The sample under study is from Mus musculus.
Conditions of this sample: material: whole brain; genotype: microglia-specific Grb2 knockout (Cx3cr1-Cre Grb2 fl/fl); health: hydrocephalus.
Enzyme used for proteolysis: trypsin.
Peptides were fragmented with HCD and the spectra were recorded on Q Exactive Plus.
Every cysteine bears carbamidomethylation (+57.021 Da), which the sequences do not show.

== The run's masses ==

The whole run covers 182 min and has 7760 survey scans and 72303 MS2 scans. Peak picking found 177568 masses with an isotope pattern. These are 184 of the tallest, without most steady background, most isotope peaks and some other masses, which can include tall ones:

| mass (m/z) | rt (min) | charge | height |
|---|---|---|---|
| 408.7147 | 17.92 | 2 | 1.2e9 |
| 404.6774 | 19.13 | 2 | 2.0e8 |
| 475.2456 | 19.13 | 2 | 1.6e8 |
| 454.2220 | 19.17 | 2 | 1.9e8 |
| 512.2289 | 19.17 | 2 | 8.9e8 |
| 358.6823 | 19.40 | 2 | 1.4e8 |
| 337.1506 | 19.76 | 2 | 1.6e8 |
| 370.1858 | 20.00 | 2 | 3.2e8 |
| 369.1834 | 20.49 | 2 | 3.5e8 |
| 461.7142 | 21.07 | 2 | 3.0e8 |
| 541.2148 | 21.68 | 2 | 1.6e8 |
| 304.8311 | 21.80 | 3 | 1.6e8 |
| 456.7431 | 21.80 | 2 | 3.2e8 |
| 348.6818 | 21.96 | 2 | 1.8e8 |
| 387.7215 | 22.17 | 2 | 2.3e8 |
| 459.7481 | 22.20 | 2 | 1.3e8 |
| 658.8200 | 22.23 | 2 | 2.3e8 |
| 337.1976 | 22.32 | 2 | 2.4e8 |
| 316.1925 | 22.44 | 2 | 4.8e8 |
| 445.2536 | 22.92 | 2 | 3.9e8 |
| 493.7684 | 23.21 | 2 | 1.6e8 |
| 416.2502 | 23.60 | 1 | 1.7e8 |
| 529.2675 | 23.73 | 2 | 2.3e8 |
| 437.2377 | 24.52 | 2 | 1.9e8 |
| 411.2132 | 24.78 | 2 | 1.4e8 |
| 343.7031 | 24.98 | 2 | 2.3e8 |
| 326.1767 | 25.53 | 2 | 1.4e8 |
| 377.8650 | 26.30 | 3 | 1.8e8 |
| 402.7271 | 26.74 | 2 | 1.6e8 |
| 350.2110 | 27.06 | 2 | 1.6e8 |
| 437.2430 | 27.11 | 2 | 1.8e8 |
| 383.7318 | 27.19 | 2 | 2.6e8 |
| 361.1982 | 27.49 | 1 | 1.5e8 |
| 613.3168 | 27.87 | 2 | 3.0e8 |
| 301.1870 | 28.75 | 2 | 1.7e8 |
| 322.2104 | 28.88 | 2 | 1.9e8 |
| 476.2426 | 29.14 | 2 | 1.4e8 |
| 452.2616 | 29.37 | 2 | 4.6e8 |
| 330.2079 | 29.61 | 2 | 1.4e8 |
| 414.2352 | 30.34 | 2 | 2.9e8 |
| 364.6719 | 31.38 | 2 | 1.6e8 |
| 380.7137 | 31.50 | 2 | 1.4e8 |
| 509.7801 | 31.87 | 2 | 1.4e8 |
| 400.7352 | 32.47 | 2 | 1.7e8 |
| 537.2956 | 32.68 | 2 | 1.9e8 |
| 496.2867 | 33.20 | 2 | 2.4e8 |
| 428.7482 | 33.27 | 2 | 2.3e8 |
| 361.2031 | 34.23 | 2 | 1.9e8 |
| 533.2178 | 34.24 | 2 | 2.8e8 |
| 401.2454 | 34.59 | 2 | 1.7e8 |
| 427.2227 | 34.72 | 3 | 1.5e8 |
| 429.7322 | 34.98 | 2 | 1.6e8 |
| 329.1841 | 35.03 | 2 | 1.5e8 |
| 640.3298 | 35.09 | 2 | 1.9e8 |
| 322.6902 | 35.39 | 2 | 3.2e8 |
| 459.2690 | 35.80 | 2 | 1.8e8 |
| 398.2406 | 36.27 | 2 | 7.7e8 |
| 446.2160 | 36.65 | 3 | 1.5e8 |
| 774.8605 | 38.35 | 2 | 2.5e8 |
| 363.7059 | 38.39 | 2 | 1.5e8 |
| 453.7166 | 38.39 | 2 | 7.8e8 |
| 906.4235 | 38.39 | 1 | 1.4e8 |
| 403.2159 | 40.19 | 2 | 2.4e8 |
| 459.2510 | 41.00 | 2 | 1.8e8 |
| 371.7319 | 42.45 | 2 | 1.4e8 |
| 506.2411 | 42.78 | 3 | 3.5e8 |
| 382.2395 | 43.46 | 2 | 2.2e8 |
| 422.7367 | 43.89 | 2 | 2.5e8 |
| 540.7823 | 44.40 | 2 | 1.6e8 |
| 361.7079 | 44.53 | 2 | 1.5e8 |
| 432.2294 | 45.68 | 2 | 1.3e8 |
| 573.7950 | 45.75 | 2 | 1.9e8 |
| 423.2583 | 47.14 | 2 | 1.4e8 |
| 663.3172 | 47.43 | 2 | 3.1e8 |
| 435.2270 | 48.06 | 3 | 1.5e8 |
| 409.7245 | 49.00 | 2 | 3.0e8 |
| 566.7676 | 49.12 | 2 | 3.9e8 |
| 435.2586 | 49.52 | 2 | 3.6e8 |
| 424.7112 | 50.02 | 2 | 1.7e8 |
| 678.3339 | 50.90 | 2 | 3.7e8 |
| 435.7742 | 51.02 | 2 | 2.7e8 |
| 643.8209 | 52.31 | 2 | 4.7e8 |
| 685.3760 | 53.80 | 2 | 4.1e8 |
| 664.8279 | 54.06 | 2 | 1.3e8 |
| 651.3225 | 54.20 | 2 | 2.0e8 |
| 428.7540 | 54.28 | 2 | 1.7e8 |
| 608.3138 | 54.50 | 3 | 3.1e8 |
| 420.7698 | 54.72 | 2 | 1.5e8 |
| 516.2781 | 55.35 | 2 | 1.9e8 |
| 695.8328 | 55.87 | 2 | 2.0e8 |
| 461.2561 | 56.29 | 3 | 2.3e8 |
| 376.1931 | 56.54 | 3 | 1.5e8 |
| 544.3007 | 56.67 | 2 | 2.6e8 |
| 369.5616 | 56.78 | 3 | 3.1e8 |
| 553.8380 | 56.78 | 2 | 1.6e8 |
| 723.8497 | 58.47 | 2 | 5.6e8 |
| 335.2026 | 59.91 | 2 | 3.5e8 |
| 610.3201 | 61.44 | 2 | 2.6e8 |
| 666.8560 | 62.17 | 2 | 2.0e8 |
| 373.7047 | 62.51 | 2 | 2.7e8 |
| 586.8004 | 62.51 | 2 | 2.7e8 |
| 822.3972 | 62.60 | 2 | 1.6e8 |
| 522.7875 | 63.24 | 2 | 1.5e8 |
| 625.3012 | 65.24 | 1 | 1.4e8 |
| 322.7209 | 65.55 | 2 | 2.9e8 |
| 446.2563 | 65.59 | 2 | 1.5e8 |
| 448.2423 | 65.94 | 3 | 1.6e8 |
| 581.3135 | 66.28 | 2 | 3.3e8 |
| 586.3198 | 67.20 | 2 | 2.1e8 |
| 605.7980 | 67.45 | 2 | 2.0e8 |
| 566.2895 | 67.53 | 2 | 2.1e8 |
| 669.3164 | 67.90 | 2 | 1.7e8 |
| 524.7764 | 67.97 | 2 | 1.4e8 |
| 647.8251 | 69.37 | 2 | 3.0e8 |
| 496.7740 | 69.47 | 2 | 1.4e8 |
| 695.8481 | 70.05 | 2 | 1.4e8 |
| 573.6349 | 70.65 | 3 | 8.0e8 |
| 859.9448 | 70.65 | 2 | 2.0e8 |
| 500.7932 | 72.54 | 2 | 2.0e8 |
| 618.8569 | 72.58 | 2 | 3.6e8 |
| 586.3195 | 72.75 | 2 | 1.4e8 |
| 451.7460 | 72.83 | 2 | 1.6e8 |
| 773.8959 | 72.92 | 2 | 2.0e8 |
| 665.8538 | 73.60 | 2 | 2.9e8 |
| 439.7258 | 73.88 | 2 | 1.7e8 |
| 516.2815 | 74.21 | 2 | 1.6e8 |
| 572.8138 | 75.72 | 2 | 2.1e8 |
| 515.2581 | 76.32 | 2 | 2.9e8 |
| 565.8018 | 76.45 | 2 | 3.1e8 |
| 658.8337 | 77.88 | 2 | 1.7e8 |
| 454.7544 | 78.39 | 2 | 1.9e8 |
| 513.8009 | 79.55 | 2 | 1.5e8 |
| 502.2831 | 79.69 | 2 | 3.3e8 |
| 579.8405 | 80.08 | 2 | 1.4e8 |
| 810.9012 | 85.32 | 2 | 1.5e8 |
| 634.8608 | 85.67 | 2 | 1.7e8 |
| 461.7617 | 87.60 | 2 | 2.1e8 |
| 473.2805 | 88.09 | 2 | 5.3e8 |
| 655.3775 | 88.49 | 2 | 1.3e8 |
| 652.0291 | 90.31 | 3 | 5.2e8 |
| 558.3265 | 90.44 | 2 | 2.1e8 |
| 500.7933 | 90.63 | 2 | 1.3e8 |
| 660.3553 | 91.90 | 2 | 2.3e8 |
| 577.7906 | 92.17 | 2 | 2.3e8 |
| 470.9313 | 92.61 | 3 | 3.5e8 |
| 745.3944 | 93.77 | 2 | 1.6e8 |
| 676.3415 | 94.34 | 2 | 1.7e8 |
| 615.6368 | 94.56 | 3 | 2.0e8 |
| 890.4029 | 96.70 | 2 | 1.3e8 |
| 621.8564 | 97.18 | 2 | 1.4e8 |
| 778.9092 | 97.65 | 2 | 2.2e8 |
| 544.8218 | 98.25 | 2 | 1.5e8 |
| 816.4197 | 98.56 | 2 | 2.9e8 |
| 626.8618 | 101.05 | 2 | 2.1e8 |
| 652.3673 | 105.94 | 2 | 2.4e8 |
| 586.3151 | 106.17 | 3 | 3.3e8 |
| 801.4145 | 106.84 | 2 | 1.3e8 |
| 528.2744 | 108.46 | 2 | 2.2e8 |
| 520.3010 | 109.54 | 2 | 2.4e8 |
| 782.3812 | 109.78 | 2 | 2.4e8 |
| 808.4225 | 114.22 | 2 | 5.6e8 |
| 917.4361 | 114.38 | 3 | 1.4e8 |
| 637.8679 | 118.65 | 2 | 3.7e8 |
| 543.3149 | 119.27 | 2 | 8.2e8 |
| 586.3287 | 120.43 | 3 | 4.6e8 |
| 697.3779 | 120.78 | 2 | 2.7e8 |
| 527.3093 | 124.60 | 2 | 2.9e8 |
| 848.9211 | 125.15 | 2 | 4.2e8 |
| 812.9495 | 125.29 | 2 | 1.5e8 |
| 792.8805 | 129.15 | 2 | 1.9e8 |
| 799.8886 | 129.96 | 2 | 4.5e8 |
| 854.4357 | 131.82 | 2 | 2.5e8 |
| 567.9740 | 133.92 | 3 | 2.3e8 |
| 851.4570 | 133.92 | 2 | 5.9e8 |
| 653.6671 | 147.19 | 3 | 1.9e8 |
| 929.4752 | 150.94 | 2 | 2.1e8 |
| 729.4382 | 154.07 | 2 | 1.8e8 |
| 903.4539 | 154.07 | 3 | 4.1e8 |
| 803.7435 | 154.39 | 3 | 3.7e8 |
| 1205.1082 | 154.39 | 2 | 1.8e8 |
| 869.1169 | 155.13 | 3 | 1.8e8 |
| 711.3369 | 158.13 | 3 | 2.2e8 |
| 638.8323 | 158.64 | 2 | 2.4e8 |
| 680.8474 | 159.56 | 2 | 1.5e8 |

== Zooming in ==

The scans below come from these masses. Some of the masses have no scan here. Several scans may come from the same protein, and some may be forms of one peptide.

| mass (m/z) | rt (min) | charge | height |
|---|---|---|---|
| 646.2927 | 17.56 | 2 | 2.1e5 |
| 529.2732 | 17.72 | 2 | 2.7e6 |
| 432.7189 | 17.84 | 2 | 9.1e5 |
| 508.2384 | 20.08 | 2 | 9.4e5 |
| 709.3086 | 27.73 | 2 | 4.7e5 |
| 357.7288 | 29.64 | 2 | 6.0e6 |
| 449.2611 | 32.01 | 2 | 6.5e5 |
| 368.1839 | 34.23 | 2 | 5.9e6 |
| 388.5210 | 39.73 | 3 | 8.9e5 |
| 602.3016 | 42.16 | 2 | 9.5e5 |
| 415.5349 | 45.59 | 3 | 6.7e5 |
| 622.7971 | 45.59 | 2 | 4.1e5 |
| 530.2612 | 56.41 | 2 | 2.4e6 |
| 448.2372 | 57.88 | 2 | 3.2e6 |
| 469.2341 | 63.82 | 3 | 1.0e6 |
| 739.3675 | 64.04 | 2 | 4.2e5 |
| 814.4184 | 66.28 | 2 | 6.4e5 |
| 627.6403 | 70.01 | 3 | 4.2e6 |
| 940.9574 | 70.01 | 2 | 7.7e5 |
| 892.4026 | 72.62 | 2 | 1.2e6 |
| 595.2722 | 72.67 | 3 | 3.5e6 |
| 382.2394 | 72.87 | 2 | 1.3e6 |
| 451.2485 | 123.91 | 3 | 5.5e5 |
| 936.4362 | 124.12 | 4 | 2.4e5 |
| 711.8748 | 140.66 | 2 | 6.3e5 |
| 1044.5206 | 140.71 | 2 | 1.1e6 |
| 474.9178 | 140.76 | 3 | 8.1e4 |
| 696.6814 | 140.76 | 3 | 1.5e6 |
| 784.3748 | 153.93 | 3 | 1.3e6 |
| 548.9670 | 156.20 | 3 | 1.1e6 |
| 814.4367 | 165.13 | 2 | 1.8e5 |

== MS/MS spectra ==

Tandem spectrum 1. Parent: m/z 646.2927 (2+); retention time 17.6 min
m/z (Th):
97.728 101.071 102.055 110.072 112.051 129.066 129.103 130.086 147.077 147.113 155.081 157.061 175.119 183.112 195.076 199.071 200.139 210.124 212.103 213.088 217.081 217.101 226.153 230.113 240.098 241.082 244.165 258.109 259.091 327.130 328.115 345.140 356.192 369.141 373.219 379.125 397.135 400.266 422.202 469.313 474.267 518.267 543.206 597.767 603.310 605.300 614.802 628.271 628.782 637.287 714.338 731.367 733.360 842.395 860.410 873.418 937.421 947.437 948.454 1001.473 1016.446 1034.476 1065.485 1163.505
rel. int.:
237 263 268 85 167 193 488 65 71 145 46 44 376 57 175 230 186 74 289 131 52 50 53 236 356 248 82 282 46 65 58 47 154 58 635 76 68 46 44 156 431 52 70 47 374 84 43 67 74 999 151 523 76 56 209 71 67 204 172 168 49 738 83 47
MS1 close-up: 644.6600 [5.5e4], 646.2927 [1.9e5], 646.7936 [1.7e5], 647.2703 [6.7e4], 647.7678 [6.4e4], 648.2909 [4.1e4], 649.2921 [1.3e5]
Fragment ions: y1 = 175.119, y3 = 373.219, y4 = 474.267, y5 = 603.310, y6 = 731.367, y7 = 860.410, y8 = 947.437, y9 = 1034.476, y10 = 1163.505, b2 = 258.109, b3 = 345.140, y3-NH3 = 356.192, y6-NH3 = 714.338, y7-H2O = 842.395, b2-H2O = 240.098, b2-NH3 = 241.082, b3-H2O = 327.130, b3-NH3 = 328.115, b5-H2O = 543.206, a1 = 101.071, a2 = 230.113, parent-H2O²⁺ = 637.287, internal ES-H2O = 199.071, internal ES = 217.081, Imm-E = 102.055
Putative peptide: QESSEQETPTR (almost certain)
From: Spectrin beta chain (Sptbn4, Q8VIE5)

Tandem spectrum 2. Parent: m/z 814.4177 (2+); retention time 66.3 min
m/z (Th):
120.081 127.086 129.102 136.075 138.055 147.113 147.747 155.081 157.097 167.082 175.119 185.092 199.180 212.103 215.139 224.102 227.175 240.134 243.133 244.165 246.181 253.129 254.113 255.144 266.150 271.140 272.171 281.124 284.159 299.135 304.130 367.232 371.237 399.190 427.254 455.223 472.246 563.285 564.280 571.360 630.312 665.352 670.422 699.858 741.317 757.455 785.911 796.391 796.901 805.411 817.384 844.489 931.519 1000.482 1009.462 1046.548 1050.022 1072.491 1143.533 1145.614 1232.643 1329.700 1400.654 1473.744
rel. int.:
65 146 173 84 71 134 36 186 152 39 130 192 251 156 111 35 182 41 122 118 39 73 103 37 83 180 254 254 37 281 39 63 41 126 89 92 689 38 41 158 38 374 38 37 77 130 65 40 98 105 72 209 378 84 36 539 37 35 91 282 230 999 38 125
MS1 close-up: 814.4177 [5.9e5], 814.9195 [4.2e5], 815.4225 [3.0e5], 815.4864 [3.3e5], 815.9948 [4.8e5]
Fragment ions: y1 = 175.119, y2 = 272.171, y3 = 371.237, y5 = 571.360, y6 = 670.422, y7 = 757.455, y8 = 844.489, y9 = 931.519, y10 = 1046.548, y11 = 1145.614, y12 = 1232.643, y13 = 1329.700, y13²⁺ = 665.352, y15 = 1473.744, y16²⁺ = 785.911, b2 = 155.081, b3 = 212.103, b4 = 299.135, y2-NH3 = 255.144, y14-H2O²⁺ = 699.858, b4-H2O = 281.124, b7-H2O = 564.280, a2 = 127.086, a4 = 271.140, parent-H2O²⁺ = 805.411, internal SP-CO = 157.097, internal SP-H2O = 167.082, internal SP = 185.092, internal PSV-H2O = 266.150, internal PSV = 284.159, internal PSVD = 399.190
Putative peptide: GPGSPSVDSSSVVTVPR (almost certain)
From: FHF complex subunit HOOK-interacting protein 1B (Fhip1b, Q3U2I3)

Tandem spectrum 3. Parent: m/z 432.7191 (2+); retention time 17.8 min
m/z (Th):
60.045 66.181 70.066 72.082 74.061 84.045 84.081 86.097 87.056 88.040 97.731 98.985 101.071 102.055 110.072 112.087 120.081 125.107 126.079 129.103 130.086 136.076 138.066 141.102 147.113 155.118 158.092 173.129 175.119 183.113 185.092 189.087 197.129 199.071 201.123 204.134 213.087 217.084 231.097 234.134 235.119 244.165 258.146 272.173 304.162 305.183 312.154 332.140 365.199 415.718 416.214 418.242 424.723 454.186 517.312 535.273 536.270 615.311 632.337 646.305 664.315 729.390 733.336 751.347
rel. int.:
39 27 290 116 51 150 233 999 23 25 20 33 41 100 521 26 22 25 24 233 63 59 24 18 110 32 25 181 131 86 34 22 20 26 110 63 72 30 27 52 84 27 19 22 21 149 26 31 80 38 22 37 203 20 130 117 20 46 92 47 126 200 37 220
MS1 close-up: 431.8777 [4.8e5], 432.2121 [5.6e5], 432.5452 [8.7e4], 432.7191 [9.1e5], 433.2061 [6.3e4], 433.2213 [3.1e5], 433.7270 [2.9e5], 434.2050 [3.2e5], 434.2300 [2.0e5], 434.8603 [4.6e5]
Fragment ions: y1 = 147.113, y2 = 204.134, y3 = 305.183, y5 = 535.273, y6 = 664.315, y7 = 751.347, b2 = 201.123, y1-H2O = 129.103, y1-NH3 = 130.086, y4-H2O = 416.214, y6-H2O = 646.305, y7-H2O = 733.336, b2-H2O = 183.113, b3-H2O = 312.154, a2 = 173.129, Imm-S = 60.045, Imm-T = 74.061, Imm-E-H2O = 84.045, Imm-K-NH3 = 84.081, Imm-L/I = 86.097, Imm-E = 102.055
Putative peptide: LSETETGK (almost certain)
From: D-aminoacyl-tRNA deacylase 2 (Dtd2, Q8BHA3)

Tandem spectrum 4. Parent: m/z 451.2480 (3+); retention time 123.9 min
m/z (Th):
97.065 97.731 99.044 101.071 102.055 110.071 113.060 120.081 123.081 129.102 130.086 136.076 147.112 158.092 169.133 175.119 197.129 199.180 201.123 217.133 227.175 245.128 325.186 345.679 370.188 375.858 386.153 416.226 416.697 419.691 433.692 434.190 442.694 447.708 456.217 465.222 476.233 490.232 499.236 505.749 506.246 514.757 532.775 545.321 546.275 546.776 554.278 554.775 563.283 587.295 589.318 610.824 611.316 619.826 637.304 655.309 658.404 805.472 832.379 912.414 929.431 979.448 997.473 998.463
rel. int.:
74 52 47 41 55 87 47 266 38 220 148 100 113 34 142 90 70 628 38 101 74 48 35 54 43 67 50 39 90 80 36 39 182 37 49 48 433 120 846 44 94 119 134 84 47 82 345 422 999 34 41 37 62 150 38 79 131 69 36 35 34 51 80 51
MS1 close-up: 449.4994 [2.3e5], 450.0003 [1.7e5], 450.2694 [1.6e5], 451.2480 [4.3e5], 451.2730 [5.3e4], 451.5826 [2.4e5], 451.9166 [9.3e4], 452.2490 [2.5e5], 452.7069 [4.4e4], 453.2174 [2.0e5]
Fragment ions: y1 = 147.112, y7 = 929.431, y7²⁺ = 465.222, y8²⁺ = 514.757, y9²⁺ = 563.283, y9³⁺ = 375.858, y10²⁺ = 619.826, b2 = 227.175, b7 = 832.379, b8 = 979.448, y1-H2O = 129.102, y1-NH3 = 130.086, y7-NH3 = 912.414, y7-H2O²⁺ = 456.217, y8-H2O²⁺ = 505.749, y8-NH3²⁺ = 506.246, y9-H2O²⁺ = 554.278, y9-NH3²⁺ = 554.775, y10-H2O²⁺ = 610.824, y10-NH3²⁺ = 611.316, a2 = 199.180, internal PV-CO = 169.133, internal PV = 197.129, internal PVQ = 325.186, Imm-Q = 101.071, Imm-F = 120.081
Putative peptide: LLPVQENFLLK + a calcium ion in place of two protons (+37.947 Da) (site open) (highly likely)
From: Calbindin (Calb1, P12658) (or a close relative)

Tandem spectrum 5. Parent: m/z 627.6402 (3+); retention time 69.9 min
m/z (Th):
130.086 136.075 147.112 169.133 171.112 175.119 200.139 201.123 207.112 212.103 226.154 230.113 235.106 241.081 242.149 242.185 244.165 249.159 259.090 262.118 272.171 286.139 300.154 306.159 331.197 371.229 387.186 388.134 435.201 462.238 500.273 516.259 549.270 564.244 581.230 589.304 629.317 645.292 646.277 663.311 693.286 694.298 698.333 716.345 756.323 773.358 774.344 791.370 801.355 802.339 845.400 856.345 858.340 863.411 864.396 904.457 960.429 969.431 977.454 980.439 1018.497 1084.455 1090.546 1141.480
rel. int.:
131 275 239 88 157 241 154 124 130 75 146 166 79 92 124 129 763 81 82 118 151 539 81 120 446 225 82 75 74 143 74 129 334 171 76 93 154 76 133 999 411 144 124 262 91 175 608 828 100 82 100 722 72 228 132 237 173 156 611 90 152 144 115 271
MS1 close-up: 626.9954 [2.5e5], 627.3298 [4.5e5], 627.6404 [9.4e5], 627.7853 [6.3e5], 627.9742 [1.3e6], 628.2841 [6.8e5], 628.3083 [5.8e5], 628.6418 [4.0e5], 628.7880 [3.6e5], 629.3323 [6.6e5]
Fragment ions: y1 = 147.112, y2 = 244.165, y3 = 331.197, y4 = 462.238, y5 = 549.270, y6 = 663.311, y7 = 791.370, y8 = 904.457, y9 = 1018.497, b2 = 242.185, b3 = 371.229, b4 = 500.273, b5 = 629.317, b6 = 716.345, b7 = 863.411, b8 = 977.454, b9 = 1090.546, y1-NH3 = 130.086, y2-H2O = 226.154, y7-H2O = 773.358, y7-NH3 = 774.344, y7-H2O²⁺ = 387.186, b5-H2O²⁺ = 306.159, b6-H2O = 698.333, b7-H2O = 845.400, b8-NH3 = 960.429, internal SF-CO = 207.112, internal SF = 235.106, internal EE-H2O = 241.081, internal IQ = 242.149, internal EE = 259.090, internal FN = 262.118, internal EEE = 388.134
Putative peptide: LKEEESFNIQNSMSPK (almost certain)
From: Chondroitin sulfate proteoglycan 5 (Cspg5, Q71M36)
Looks chimeric with: LGDLYEEEMR (2+, m/z 627.79): b2 = 171.112, y1 = 175.119, b3 = 286.139, y3 = 435.201, y4 = 564.244, y5 = 693.286, y6 = 856.345, y7 = 969.431, y8 = 1084.455, y9 = 1141.480

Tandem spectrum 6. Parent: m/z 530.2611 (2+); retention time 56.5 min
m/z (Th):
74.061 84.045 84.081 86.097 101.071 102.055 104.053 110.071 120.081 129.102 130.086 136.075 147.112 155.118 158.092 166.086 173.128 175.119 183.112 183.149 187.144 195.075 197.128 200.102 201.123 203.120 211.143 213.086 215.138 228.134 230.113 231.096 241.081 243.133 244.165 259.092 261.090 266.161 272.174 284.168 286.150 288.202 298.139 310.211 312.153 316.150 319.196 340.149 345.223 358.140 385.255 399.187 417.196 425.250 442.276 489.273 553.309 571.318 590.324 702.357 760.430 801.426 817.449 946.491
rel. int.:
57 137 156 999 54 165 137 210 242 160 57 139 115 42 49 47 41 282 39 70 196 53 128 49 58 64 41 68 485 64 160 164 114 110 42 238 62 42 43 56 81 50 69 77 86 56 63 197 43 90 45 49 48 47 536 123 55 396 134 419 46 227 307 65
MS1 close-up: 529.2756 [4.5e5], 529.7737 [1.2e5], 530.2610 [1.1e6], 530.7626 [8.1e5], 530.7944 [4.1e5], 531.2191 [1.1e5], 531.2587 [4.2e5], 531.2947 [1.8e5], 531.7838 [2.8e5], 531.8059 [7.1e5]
Fragment ions: y1 = 175.119, y2 = 288.202, y3 = 385.255, y4 = 442.276, y5 = 571.318, y6 = 702.357, y7 = 801.426, b2 = 259.092, y1-NH3 = 158.092, y4-NH3 = 425.250, y5-H2O = 553.309, b2-H2O = 241.081, b3-H2O = 340.149, a1 = 102.055, a2 = 231.096, internal PL-CO = 183.149, internal PL = 211.143, internal ME = 261.090, Imm-E-H2O = 84.045, Imm-L/I = 86.097, Imm-M = 104.053
Putative peptide: EEVMEGPLR (almost certain)
From: Intercellular adhesion molecule 5 (Icam5, Q60625)

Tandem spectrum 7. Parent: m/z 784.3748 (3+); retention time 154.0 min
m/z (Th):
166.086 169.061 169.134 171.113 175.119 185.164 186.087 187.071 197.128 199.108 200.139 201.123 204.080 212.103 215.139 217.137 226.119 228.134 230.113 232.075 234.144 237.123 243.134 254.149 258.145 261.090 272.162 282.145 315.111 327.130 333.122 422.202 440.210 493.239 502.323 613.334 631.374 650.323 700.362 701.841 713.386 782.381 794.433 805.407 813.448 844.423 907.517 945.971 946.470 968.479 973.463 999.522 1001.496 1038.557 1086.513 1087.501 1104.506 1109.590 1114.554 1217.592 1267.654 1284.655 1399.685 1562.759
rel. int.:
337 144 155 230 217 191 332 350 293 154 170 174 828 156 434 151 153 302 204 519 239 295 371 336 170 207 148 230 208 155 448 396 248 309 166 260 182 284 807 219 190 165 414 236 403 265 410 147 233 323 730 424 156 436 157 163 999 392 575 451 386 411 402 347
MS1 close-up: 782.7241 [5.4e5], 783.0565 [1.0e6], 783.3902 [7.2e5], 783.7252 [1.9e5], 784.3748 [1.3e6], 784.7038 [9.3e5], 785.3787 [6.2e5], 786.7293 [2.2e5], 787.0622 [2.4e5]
Fragment ions: y2 = 234.144, y5 = 613.334, y6 = 700.362, y7 = 813.448, y8 = 999.522, y9 = 1114.554, y11 = 1284.655, y12 = 1399.685, y13 = 1562.759, y17²⁺ = 945.971, b2 = 232.075, b3 = 333.122, b3-H2O = 315.111, a2 = 204.080, internal TGL-H2O = 254.149, internal TGL = 272.162, y17²⁺+i = 946.470
Putative peptide: CATQGTGLYDGLDWLSHELSK (almost certain)
From: ADP-ribosylation factor 5 (Arf5, P84084)

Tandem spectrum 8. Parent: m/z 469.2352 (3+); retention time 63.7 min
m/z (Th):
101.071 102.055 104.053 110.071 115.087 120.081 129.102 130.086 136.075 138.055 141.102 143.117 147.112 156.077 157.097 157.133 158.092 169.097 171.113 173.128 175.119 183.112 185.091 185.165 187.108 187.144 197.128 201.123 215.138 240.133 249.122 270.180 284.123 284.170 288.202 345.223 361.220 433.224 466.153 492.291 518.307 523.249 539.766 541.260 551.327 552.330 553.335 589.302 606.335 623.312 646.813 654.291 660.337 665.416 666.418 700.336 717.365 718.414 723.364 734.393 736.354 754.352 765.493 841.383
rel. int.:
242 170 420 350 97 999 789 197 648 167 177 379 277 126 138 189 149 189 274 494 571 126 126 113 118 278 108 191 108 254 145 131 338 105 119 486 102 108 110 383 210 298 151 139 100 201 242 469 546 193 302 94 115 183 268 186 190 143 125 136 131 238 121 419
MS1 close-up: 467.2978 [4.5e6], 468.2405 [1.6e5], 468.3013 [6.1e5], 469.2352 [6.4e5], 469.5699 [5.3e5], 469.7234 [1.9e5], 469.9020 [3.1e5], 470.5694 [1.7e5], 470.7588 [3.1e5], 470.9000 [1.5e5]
Fragment ions: y1 = 175.119, y2 = 288.202, y3 = 345.223, y4 = 492.291, y5 = 606.335, y6 = 734.393, y7²⁺ = 433.224, b5 = 541.260, y1-NH3 = 158.092, y5-NH3 = 589.302, y6-NH3 = 717.365, b2-H2O = 240.133, b3-H2O²⁺ = 169.097, b5-H2O = 523.249, b6-H2O = 654.291, a1 = 102.055, internal PAD = 284.123, Imm-Q = 101.071, Imm-M = 104.053, Imm-F = 120.081
Putative peptide: EKPADMQNFGLR (almost certain)
From: SWI/SNF complex subunit SMARCC2 (Smarcc2, Q6PDG5)

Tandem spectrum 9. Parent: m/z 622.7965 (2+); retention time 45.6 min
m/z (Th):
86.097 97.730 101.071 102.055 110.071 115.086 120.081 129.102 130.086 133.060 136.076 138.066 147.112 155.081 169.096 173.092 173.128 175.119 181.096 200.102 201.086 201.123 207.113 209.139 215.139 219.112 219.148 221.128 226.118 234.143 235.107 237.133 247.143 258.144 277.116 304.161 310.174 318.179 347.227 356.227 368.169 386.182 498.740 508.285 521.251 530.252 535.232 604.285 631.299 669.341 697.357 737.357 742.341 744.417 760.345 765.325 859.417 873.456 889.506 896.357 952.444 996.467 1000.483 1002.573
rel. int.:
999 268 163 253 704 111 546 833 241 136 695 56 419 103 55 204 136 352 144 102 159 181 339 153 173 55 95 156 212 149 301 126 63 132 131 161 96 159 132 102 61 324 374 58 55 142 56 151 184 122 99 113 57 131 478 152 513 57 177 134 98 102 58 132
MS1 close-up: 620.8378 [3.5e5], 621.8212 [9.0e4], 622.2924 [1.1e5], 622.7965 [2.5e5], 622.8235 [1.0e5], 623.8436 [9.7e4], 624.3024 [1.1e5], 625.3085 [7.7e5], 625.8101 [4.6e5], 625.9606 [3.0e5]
Fragment ions: y1 = 175.119, y2 = 304.161, y4 = 530.252, y5 = 631.299, y6 = 760.345, y7 = 859.417, y8 = 996.467, y8²⁺ = 498.740, b3 = 386.182, y6-H2O = 742.341, b3-H2O = 368.169, a2 = 221.128, Imm-E = 102.055, Imm-H = 110.071, Imm-F = 120.081
Putative peptide: TFHVETPEER (almost certain)
From: RAC-alpha serine/threonine-protein kinase (Akt1, P31750)

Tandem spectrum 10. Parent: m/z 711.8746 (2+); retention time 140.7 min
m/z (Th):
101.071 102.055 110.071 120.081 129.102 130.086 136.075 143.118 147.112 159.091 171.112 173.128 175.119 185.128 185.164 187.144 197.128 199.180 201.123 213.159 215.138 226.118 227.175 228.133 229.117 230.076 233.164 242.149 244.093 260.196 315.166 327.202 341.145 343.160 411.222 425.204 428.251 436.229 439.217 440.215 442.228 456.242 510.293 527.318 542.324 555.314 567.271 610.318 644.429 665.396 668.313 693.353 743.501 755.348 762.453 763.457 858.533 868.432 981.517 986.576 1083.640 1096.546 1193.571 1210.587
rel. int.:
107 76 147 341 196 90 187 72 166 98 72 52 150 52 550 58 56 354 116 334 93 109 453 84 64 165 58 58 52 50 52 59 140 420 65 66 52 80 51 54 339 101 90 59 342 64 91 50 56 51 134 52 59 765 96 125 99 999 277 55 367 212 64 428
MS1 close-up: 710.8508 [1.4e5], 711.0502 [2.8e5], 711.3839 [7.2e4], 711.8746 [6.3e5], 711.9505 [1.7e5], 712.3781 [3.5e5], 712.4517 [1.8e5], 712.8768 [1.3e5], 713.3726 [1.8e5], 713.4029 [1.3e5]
Fragment ions: y1 = 175.119, y3 = 436.229, y4 = 567.271, y5 = 668.313, y6 = 755.348, y7 = 868.432, y8 = 981.517, y9 = 1096.546, y10 = 1210.587, b2 = 213.159, b3 = 327.202, b4 = 442.228, b5 = 555.314, b4-NH3 = 425.204, a2 = 185.164, a5 = 527.318, internal IS-CO = 173.128, internal II-CO = 199.180, internal IS = 201.123, internal II = 227.175, internal LN = 228.133, internal DI = 229.117, internal ND = 230.076, internal LND = 343.160, internal LNDI = 456.242, Imm-F = 120.081
Putative peptide: VLNDIISTMFNR (almost certain)
From: Protein OSCP1 (Oscp1, Q8BHW2)

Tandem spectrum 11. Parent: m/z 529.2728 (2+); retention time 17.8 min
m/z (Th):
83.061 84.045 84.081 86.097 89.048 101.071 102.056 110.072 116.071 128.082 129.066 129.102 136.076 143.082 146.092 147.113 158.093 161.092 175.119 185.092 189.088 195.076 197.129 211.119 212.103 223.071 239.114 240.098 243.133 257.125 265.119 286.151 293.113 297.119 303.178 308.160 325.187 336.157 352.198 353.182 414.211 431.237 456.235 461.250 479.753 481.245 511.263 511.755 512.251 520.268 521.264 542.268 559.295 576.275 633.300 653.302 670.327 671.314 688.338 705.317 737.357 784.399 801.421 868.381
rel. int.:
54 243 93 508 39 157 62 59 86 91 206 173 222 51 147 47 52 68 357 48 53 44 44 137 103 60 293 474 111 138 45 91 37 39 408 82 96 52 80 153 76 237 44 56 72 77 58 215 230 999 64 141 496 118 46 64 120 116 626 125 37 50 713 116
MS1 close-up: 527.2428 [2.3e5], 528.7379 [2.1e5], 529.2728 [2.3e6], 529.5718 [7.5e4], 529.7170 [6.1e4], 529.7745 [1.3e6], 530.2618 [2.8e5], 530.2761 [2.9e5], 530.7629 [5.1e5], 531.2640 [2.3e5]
Fragment ions: y1 = 175.119, y2 = 303.178, y3 = 431.237, y4 = 559.295, y5 = 688.338, y6 = 801.421, b2 = 257.125, y1-NH3 = 158.093, y2-NH3 = 286.151, y3-NH3 = 414.211, y4-NH3 = 542.268, y5-H2O = 670.327, y5-NH3 = 671.314, y5-NH3²⁺ = 336.157, y6-NH3 = 784.399, y7-H2O²⁺ = 456.235, b2-H2O = 239.114, b2-NH3 = 240.098, b3-H2O = 352.198, b3-NH3 = 353.182, b4-H2O = 481.245, b6-H2O = 737.357, a1 = 101.071, parent-H2O²⁺ = 520.268, internal LE = 243.133, Imm-E-H2O = 84.045, Imm-L/I = 86.097, Imm-E = 102.056
Putative peptide: QQLEQQQR (almost certain)
From: Traf2 and NCK-interacting protein kinase (Tnik, P83510)

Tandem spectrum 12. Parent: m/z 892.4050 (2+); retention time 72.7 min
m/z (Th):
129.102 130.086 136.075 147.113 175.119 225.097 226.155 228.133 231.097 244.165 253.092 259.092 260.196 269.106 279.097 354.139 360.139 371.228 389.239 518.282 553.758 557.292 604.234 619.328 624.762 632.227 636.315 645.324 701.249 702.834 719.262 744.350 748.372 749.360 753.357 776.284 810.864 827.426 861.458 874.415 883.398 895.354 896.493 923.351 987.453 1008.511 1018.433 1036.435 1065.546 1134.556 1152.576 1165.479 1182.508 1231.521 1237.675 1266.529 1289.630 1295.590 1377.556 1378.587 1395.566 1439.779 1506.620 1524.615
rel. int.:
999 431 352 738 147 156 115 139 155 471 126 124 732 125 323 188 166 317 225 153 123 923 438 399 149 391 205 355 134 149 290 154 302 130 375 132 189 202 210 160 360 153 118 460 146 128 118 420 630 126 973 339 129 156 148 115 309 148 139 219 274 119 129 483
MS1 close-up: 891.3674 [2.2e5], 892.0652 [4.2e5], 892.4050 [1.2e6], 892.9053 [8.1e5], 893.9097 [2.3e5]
Fragment ions: y1 = 147.113, y2 = 260.196, y3 = 389.239, y4 = 518.282, y5 = 619.328, y6 = 748.372, y7 = 861.458, y9 = 1065.546, y10 = 1152.576, y11 = 1289.630, y11²⁺ = 645.324, y12²⁺ = 702.834, y13²⁺ = 753.357, y14²⁺ = 810.864, b2 = 279.097, b5 = 632.227, b6 = 719.262, b7 = 776.284, b8 = 923.351, b9 = 1036.435, b10 = 1165.479, b11 = 1266.529, b12 = 1395.566, b13 = 1524.615, y1-H2O = 129.102, y1-NH3 = 130.086, y3-H2O = 371.228, y10-H2O = 1134.556, y11-H2O²⁺ = 636.315, y13-H2O²⁺ = 744.350, b6-H2O = 701.249, b9-H2O = 1018.433, b11-H2O²⁺ = 624.762, b12-H2O = 1377.556, a5 = 604.234, a8 = 895.354, parent-H2O²⁺ = 883.398, internal HS = 225.097, internal ET = 231.097, internal DH = 253.092, internal EE = 259.092, internal TDH = 354.139, internal ETE = 360.139, Imm-Y = 136.075
Putative peptide: YDTDHSGFIETEELK (almost certain)
From: Calbindin (Calb1, P12658)

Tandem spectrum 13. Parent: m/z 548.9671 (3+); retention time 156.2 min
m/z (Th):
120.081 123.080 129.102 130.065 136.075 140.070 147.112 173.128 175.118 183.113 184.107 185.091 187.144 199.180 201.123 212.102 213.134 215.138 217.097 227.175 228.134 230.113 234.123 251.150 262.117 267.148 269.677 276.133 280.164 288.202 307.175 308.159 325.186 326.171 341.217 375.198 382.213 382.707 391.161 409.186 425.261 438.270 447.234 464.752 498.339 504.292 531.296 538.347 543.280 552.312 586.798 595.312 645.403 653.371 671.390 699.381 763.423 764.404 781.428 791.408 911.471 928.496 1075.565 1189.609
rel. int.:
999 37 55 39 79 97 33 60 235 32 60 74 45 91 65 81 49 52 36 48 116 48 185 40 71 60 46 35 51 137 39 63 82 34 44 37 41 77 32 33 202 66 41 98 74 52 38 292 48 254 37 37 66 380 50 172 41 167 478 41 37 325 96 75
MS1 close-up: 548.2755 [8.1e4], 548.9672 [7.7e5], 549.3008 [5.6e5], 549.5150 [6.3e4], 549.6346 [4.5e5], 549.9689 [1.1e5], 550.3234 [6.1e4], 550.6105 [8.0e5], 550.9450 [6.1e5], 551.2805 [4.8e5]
Fragment ions: y1 = 175.118, y2 = 288.202, y3 = 425.261, y3²⁺ = 213.134, y4 = 538.347, y4²⁺ = 269.677, y5 = 653.371, y6 = 781.428, y7 = 928.496, y7²⁺ = 464.752, y8 = 1075.565, y9 = 1189.609, y9²⁺ = 595.312, b2 = 230.113, y6-H2O = 763.423, y6-NH3 = 764.404, y6-H2O²⁺ = 382.213, y6-NH3²⁺ = 382.707, y7-NH3 = 911.471, y9-NH3²⁺ = 586.798, b2-H2O = 212.102, b3-H2O = 325.186, b3-NH3 = 326.171, b4-H2O = 438.270, b5-H2O = 552.312, b6-H2O = 699.381, internal TL-CO = 187.144, internal LL-CO = 199.180, internal TL = 215.138, internal LL = 227.175, internal LN = 228.134, internal NF-CO = 234.123, internal LH = 251.150, internal NF = 262.117, internal FQ = 276.133, internal LLN = 341.217, internal FQD = 391.161, internal NFF = 409.186, Imm-F = 120.081
Putative peptide: QTLLNFFQDLHIR (almost certain)
From: Protein OSCP1 (Oscp1, Q8BHW2)

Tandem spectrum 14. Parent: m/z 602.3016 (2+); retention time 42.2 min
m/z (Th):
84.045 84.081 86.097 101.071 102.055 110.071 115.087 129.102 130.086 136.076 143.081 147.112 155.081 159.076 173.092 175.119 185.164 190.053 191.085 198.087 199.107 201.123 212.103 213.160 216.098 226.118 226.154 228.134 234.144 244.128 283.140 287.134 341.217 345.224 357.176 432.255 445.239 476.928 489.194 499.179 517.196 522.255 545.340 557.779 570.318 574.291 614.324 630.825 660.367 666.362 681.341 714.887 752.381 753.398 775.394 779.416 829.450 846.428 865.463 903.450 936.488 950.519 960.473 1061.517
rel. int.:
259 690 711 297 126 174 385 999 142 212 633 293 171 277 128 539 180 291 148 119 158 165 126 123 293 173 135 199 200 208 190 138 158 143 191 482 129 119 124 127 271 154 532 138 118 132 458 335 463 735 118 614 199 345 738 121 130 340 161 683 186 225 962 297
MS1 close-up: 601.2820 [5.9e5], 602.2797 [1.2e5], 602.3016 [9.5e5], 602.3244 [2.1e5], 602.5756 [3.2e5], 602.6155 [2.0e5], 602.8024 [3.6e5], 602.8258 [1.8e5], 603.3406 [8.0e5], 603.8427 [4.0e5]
Fragment ions: y1 = 175.119, y3 = 345.224, y4 = 432.255, y5 = 545.340, y6 = 660.367, y7 = 775.394, y8 = 846.428, y9 = 903.450, y10 = 960.473, y11 = 1061.517, b2 = 143.081, b3 = 244.128, y11-H2O²⁺ = 522.255, y12-H2O²⁺ = 557.779, b3-H2O = 226.118, b4-H2O = 283.140, a2 = 115.087, internal AT-H2O = 155.081, internal TG = 159.076, internal AT = 173.092, internal TGG-H2O = 198.087, internal LS = 201.123, internal TGG = 216.098, internal ATGG = 287.134, Imm-L/I = 86.097
Putative peptide: AATGGADDLSAVR (almost certain)
From: FHF complex subunit HOOK-interacting protein 1B (Fhip1b, Q3U2I3)

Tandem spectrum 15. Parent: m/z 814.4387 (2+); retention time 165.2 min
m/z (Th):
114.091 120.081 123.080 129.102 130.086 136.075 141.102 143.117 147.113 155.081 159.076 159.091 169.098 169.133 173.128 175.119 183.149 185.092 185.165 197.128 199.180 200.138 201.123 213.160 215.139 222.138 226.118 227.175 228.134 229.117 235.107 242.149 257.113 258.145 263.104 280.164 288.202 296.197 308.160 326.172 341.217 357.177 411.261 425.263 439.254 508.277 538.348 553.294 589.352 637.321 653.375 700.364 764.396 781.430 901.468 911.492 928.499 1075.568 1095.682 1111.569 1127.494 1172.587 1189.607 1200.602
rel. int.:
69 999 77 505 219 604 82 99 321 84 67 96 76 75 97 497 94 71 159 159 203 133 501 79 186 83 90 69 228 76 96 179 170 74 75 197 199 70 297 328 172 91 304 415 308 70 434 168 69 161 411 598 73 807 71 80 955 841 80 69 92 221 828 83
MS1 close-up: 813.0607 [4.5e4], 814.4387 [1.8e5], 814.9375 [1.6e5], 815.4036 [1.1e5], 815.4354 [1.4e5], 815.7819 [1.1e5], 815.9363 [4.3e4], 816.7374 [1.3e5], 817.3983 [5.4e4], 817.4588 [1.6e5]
Relative to scan 13, this peptide measures about 17.02 Da lighter. The peaks in common include scan 13's y2, y3, y4, y5, y6, y7, y8 and y9.
Fragment ions: y1 = 175.119, y2 = 288.202, y3 = 425.263, y4 = 538.348, y5 = 653.375, y6 = 781.430, y7 = 928.499, y8 = 1075.568, y9 = 1189.607, b3 = 326.172, b4 = 439.254, b5 = 553.294, b6 = 700.364, y6-NH3 = 764.396, y9-NH3 = 1172.587, b3-H2O = 308.160, a2 = 185.092, a4 = 411.261, internal TL-H2O = 197.128, internal LL-CO = 199.180, internal LN-CO = 200.138, internal DL-CO = 201.123, internal TL = 215.139, internal LL = 227.175, internal LN = 228.134, internal DL = 229.117, internal LLN = 341.217, internal QDL = 357.177, Imm-F = 120.081
Putative peptide: [-17.0265]-QTLLNFFQDLHIR (highly likely)
From: Protein OSCP1 (Oscp1, Q8BHW2)

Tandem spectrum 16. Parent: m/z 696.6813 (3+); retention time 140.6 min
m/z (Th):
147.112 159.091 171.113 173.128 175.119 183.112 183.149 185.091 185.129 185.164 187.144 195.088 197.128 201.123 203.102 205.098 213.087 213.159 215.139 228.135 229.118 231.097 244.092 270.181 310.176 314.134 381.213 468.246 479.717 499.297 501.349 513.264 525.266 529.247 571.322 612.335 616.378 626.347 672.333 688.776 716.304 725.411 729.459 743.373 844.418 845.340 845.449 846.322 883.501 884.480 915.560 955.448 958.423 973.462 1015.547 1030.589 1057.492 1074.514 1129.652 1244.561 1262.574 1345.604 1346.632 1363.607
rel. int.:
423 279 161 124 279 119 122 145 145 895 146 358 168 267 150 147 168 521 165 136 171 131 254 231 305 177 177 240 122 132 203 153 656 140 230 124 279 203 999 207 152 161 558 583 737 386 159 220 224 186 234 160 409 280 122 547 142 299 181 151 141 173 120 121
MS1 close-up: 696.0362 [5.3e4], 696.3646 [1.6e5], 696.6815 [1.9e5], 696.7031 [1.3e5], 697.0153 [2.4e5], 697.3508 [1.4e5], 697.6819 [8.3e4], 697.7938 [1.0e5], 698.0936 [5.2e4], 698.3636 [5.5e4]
Fragment ions: y1 = 147.112, y2 = 310.176, y3 = 381.213, y4 = 468.246, y5 = 525.266, y6 = 672.333, y7 = 743.373, y8 = 844.418, y9 = 973.462, y10 = 1074.514, y12 = 1262.574, y13 = 1363.607, b2 = 213.159, b3 = 270.181, b6 = 626.347, b7 = 725.411, y9-H2O = 955.448, y10-NH3 = 1057.492, y10-NH3²⁺ = 529.247, y12-H2O = 1244.561, y13-H2O = 1345.604, a2 = 185.164, internal GL = 171.113, internal VT-CO = 173.128, internal VT-H2O = 183.112, internal VT = 201.123, internal TE-CO = 203.102, internal FG = 205.098, internal TE-H2O = 213.087, internal QV = 228.135, internal LD = 229.118, internal TE = 231.097, internal DQ = 244.092
Putative peptide: IVGLDQVTGMTETAFGSAYK (almost certain)
From: Myosin-10 (Myh10, Q61879)

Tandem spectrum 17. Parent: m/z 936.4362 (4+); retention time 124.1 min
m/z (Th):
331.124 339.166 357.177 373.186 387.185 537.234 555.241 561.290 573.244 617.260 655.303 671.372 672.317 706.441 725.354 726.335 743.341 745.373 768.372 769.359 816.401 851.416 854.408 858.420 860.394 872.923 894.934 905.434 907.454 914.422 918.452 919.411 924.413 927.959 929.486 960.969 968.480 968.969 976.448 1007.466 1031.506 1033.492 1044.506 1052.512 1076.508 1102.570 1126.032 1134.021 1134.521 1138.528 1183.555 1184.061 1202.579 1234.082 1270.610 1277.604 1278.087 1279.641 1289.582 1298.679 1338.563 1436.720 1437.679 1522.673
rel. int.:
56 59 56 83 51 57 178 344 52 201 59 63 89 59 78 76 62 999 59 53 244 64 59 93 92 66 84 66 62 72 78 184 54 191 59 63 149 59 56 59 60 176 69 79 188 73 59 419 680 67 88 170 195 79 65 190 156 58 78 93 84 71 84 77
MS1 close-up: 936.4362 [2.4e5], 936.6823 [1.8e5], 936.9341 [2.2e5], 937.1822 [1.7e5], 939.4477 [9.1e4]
Fragment ions: y5 = 561.290, y7 = 745.373, y7²⁺ = 373.186, y8 = 816.401, y9 = 929.486, y10 = 1044.506, y15²⁺ = 851.416, y16²⁺ = 894.934, y17²⁺ = 968.480, y19²⁺ = 1076.508, y20²⁺ = 1134.021, y21²⁺ = 1183.555, y22²⁺ = 1234.082, y23²⁺ = 1277.604, b3 = 357.177, b5 = 573.244, b6 = 672.317, b3-H2O = 339.166, b5-H2O = 555.241, b6-NH3 = 655.303, b7-H2O = 725.354, b7-NH3 = 726.335, internal NSE = 331.124, internal SEVA = 387.185, y20²⁺+i = 1134.521, y21²⁺+i = 1184.061
Putative peptide: ELNSEVASETESTVDSEFSRPQFEDLAPSPTSEK (highly likely)
From: Dystrobrevin alpha (Dtna, Q9D2N4)

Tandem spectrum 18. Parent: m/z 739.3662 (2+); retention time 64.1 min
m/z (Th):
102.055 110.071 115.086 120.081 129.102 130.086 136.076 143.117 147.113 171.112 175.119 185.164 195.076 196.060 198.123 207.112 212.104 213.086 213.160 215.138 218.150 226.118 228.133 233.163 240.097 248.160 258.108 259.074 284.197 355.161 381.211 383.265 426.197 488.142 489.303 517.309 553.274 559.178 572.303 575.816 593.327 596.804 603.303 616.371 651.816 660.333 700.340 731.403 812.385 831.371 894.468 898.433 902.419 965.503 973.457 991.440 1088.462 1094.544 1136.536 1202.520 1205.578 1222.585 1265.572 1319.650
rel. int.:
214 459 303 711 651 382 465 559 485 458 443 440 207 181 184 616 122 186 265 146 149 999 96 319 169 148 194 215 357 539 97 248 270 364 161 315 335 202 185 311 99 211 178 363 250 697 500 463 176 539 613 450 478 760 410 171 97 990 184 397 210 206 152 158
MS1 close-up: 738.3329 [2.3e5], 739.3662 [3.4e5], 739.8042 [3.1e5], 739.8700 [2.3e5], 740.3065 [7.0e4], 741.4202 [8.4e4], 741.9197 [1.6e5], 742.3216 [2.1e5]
Fragment ions: y1 = 175.119, y4 = 517.309, y5 = 616.371, y6 = 731.403, y7 = 894.468, y8 = 965.503, y9 = 1094.544, y11 = 1319.650, y11²⁺ = 660.333, y10-NH3 = 1205.578, y11-NH3²⁺ = 651.816, a3 = 228.133, internal PQE = 355.161, internal APQE = 426.197, Imm-E = 102.055, Imm-Y = 136.076
Putative peptide: SAPQEAYDVTLQR (almost certain)
From: Membrane-associated guanylate kinase, WW and PDZ domain-containing protein 3 (Magi3, Q9EQJ9)
Looks chimeric with: EM[+15.9949]NDAAMFYTNR (2+, m/z 739.81): y4 = 553.274, y5 = 700.340, y7 = 902.419, y8 = 973.457, y10 = 1202.520

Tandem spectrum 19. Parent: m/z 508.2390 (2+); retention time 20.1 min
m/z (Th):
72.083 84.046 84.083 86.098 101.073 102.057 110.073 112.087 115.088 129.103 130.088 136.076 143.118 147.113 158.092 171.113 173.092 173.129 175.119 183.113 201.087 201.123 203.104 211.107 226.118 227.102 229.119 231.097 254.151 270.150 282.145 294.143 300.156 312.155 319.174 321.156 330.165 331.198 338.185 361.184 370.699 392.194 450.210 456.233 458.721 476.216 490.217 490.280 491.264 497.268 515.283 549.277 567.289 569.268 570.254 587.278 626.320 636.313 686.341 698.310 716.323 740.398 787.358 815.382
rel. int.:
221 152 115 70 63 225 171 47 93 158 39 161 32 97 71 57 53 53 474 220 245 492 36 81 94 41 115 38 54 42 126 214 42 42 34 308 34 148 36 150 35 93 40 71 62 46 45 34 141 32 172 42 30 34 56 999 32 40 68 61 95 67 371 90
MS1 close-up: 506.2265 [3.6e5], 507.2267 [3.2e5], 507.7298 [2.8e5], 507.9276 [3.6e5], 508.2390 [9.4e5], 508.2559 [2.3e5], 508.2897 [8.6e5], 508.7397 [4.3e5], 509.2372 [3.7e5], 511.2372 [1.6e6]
Fragment ions: y1 = 175.119, y3 = 361.184, y5 = 587.278, y5²⁺ = 294.143, y6 = 716.323, y7 = 787.358, b2 = 229.119, b3 = 300.156, y1-NH3 = 158.092, y5-H2O = 569.268, y5-NH3 = 570.254, y6-H2O = 698.310, b2-H2O = 211.107, b3-H2O = 282.145, a1 = 102.057, a2 = 201.123, internal VA-CO = 143.118, internal VA = 171.113, internal AE-CO = 173.092, internal AE = 201.087, internal EP = 227.102, Imm-V = 72.083, Imm-R-NH3 = 112.087
Putative peptide: EVAEPEGER (almost certain)
From: SWI/SNF complex subunit SMARCC2 (Smarcc2, Q6PDG5)
Looks chimeric with: GAHTTVSQPQPSPSK (3+, m/z 507.93): y1 = 147.113, y3 = 331.198, y5 = 515.283, b6 = 567.289, y7 = 740.398

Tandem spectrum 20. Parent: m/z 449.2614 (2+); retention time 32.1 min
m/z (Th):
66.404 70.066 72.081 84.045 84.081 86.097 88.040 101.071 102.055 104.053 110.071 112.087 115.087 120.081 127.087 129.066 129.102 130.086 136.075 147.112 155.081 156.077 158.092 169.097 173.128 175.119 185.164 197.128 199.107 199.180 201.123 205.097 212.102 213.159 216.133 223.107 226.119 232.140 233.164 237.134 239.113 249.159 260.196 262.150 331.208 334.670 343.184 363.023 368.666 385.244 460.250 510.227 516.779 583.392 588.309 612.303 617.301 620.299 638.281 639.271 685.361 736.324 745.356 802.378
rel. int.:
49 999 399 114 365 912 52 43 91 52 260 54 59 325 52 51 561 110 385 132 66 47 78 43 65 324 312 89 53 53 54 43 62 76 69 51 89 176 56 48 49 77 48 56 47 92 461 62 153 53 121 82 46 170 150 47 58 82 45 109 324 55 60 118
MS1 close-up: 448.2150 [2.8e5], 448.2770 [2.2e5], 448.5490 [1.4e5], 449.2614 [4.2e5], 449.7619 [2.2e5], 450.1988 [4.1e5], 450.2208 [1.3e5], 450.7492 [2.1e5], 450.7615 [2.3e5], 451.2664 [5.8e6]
Fragment ions: y1 = 175.119, y3 = 331.208, y4 = 460.250, y5 = 588.309, y6 = 685.361, y6²⁺ = 343.184, b2 = 213.159, y1-NH3 = 158.092, y6-NH3²⁺ = 334.670, a2 = 185.164, internal VP = 197.128, internal PQ = 226.119, Imm-P = 70.066, Imm-V = 72.081, Imm-E-H2O = 84.045, Imm-L/I = 86.097, Imm-Q = 101.071, Imm-E = 102.055, Imm-R-NH3 = 112.087
Putative peptide: LVPQEGVR (highly likely)
From: FHF complex subunit HOOK-interacting protein 1B (Fhip1b, Q3U2I3)

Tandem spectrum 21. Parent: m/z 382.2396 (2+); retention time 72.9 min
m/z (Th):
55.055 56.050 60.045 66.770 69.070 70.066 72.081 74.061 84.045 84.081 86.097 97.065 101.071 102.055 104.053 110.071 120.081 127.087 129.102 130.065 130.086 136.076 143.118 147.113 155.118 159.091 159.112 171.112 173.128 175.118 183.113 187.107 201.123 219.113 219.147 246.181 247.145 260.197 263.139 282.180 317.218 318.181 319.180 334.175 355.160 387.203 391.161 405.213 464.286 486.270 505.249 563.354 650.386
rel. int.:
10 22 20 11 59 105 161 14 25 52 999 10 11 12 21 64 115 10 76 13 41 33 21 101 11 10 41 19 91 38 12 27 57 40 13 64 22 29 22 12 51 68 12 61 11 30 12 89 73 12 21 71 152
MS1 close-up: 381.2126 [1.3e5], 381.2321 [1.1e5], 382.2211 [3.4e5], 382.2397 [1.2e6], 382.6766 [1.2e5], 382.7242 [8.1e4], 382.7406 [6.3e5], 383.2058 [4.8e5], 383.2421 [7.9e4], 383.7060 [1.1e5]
Fragment ions: y1 = 147.113, y2 = 246.181, y3 = 317.218, y4 = 464.286, y5 = 563.354, y5²⁺ = 282.180, y6 = 650.386, b2 = 201.123, y1-H2O = 129.102, y1-NH3 = 130.086, b2-H2O = 183.113, a2 = 173.128, internal AV-CO = 143.118, internal SV-CO = 159.112, internal AV = 171.112, internal SV = 187.107, internal FA = 219.113, internal VF-CO = 219.147, internal VF = 247.145, internal VFA = 318.181, internal SVF = 334.175, internal SVFA = 405.213, Imm-S = 60.045, Imm-V = 72.081, Imm-K-NH3 = 84.081, Imm-L/I = 86.097, Imm-F = 120.081
Putative peptide: ISVFAVK (almost certain)
From: Dystrobrevin alpha (Dtna, Q9D2N4)

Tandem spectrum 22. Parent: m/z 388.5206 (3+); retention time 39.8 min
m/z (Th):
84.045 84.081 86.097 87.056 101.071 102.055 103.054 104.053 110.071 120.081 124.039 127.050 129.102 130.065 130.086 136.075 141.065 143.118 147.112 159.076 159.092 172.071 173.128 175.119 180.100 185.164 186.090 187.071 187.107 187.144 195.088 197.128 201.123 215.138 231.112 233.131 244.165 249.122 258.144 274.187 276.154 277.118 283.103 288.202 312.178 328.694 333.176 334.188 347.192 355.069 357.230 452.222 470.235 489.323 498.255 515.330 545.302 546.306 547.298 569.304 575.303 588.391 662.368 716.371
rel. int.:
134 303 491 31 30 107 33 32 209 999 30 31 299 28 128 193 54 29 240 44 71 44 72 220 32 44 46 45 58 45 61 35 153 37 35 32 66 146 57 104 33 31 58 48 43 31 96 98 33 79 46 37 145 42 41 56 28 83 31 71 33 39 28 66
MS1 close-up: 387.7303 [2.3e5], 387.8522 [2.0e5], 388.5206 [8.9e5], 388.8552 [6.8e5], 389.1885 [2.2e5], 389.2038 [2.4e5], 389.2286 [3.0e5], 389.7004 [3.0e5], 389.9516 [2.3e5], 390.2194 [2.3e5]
Fragment ions: y1 = 147.112, y2 = 276.154, y3 = 333.176, y4 = 470.235, y5 = 569.304, y6 = 716.371, b2 = 277.118, y1-H2O = 129.102, y1-NH3 = 130.086, y2-H2O = 258.144, y4-H2O = 452.222, a2 = 249.122, Imm-E-H2O = 84.045, Imm-K-NH3 = 84.081, Imm-N = 87.056, Imm-E = 102.055, Imm-H = 110.071, Imm-F = 120.081
Putative peptide: FEGNFVHGEK (almost certain)
From: Histone-lysine N-methyltransferase SETD7 (Setd7, Q8VHL1)

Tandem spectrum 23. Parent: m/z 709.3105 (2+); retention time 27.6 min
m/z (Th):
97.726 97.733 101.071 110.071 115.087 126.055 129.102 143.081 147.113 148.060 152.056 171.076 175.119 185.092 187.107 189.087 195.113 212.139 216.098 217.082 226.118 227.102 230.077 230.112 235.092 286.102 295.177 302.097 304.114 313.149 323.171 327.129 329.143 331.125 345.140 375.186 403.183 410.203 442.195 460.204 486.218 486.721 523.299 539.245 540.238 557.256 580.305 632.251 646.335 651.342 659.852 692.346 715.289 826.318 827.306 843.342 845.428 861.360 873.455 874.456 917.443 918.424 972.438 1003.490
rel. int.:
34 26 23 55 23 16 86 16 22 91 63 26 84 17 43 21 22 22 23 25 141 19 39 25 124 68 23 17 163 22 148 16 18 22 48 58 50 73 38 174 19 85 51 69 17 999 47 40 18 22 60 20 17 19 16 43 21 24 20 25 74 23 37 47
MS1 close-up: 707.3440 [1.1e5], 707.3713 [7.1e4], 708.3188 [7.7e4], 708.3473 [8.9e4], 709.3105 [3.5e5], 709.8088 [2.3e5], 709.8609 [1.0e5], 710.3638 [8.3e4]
Fragment ions: y1 = 148.060, y2 = 235.092, y4 = 460.204, y5 = 557.256, b2 = 189.087, b3 = 304.114, b4 = 403.183, b6 = 632.251, b8 = 861.360, y2-H2O = 217.082, y3-H2O = 345.140, y4-H2O = 442.195, y5-H2O = 539.245, b2-H2O = 171.076, b3-H2O = 286.102, b7-H2O = 715.289, b8-H2O = 843.342, a4 = 375.186, internal PP = 195.113, internal QS = 216.098, internal QP = 226.118, internal ND = 230.077, internal TQ = 230.112, internal PQS = 313.149, internal QPP = 323.171, internal DVN = 329.143, internal NDT = 331.125, internal PPQS = 410.203, Imm-Q = 101.071
Putative peptide: TSDVNDTQPPQSE (almost certain)
From: Myosin-10 (Myh10, Q61879)

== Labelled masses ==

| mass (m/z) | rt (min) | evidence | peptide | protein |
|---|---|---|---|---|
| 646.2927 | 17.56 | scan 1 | QESSEQETPTR | Sptbn4 |
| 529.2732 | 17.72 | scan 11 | QQLEQQQR | Tnik |
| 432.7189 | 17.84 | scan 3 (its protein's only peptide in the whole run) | LSETETGK | Dtd2 (rests on one peptide) |
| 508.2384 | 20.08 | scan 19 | EVAEPEGER | Smarcc2 |
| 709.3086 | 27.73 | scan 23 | TSDVNDTQPPQSE | Myh10 |
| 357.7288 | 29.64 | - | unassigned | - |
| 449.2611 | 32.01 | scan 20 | LVPQEGVR | Fhip1b |
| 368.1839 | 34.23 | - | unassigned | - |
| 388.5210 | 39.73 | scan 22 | FEGNFVHGEK | Setd7 |
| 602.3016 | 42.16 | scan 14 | AATGGADDLSAVR | Fhip1b |
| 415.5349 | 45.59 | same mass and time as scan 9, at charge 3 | TFHVETPEER | Akt1 |
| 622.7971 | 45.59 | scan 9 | TFHVETPEER | Akt1 |
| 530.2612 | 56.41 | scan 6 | EEVMEGPLR | Icam5 |
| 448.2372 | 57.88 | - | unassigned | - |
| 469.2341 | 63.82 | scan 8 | EKPADMQNFGLR | Smarcc2 |
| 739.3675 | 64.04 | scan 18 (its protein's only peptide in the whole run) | SAPQEAYDVTLQR | Magi3 (rests on one peptide) |
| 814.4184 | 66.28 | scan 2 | GPGSPSVDSSSVVTVPR | Fhip1b |
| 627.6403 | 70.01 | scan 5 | LKEEESFNIQNSMSPK | Cspg5 |
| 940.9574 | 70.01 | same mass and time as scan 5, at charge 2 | LKEEESFNIQNSMSPK | Cspg5 |
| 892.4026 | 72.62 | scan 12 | YDTDHSGFIETEELK | Calb1 |
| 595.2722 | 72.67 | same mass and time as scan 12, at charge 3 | YDTDHSGFIETEELK | Calb1 |
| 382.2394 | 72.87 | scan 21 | ISVFAVK | Dtna |
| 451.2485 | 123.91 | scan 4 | LLPVQENFLLK and a calcium ion in place of two protons (+37.947 Da), position not fixed by the fragments | Calb1 (or a close relative) |
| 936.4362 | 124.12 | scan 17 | ELNSEVASETESTVDSEFSRPQFEDLAPSPTSEK | Dtna |
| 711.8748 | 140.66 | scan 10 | VLNDIISTMFNR | Oscp1 |
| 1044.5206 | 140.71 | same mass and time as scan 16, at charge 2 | IVGLDQVTGMTETAFGSAYK | Myh10 |
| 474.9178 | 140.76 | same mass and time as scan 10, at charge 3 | VLNDIISTMFNR | Oscp1 |
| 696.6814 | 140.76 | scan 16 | IVGLDQVTGMTETAFGSAYK | Myh10 |
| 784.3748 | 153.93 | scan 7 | CATQGTGLYDGLDWLSHELSK | Arf5 |
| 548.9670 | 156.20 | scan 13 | QTLLNFFQDLHIR | Oscp1 |
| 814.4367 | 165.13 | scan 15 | [-17.0265]-QTLLNFFQDLHIR | Oscp1 |

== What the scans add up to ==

- Scans 2, 14 and 20: 3 peptides of FHF complex subunit HOOK-interacting protein 1B (Fhip1b, Q3U2I3). These scans cover residues 58-70, 479-495 and 655-662 of its 975 residues.
- Scans 4 and 12: 2 peptides of Calbindin (Calb1, P12658). These scans cover residues 110-124 and 170-180 of its 261 residues. 1 of the peptides could also come from a close relative.
- Scans 8 and 19: 2 peptides of SWI/SNF complex subunit SMARCC2 (Smarcc2, Q6PDG5). These scans cover residues 567-578 and 837-845 of its 1213 residues.
- Scans 10, 13 and 15: 2 peptides of Protein OSCP1 (Oscp1, Q8BHW2). These scans cover residues 38-49 and 160-172 of its 379 residues.
- Scans 16 and 23: 2 peptides of Myosin-10 (Myh10, Q61879). These scans cover residues 625-644 and 1964-1976 of its 1976 residues.
- Scans 17 and 21: 2 peptides of Dystrobrevin alpha (Dtna, Q9D2N4). These scans cover residues 127-133 and 638-671 of its 746 residues.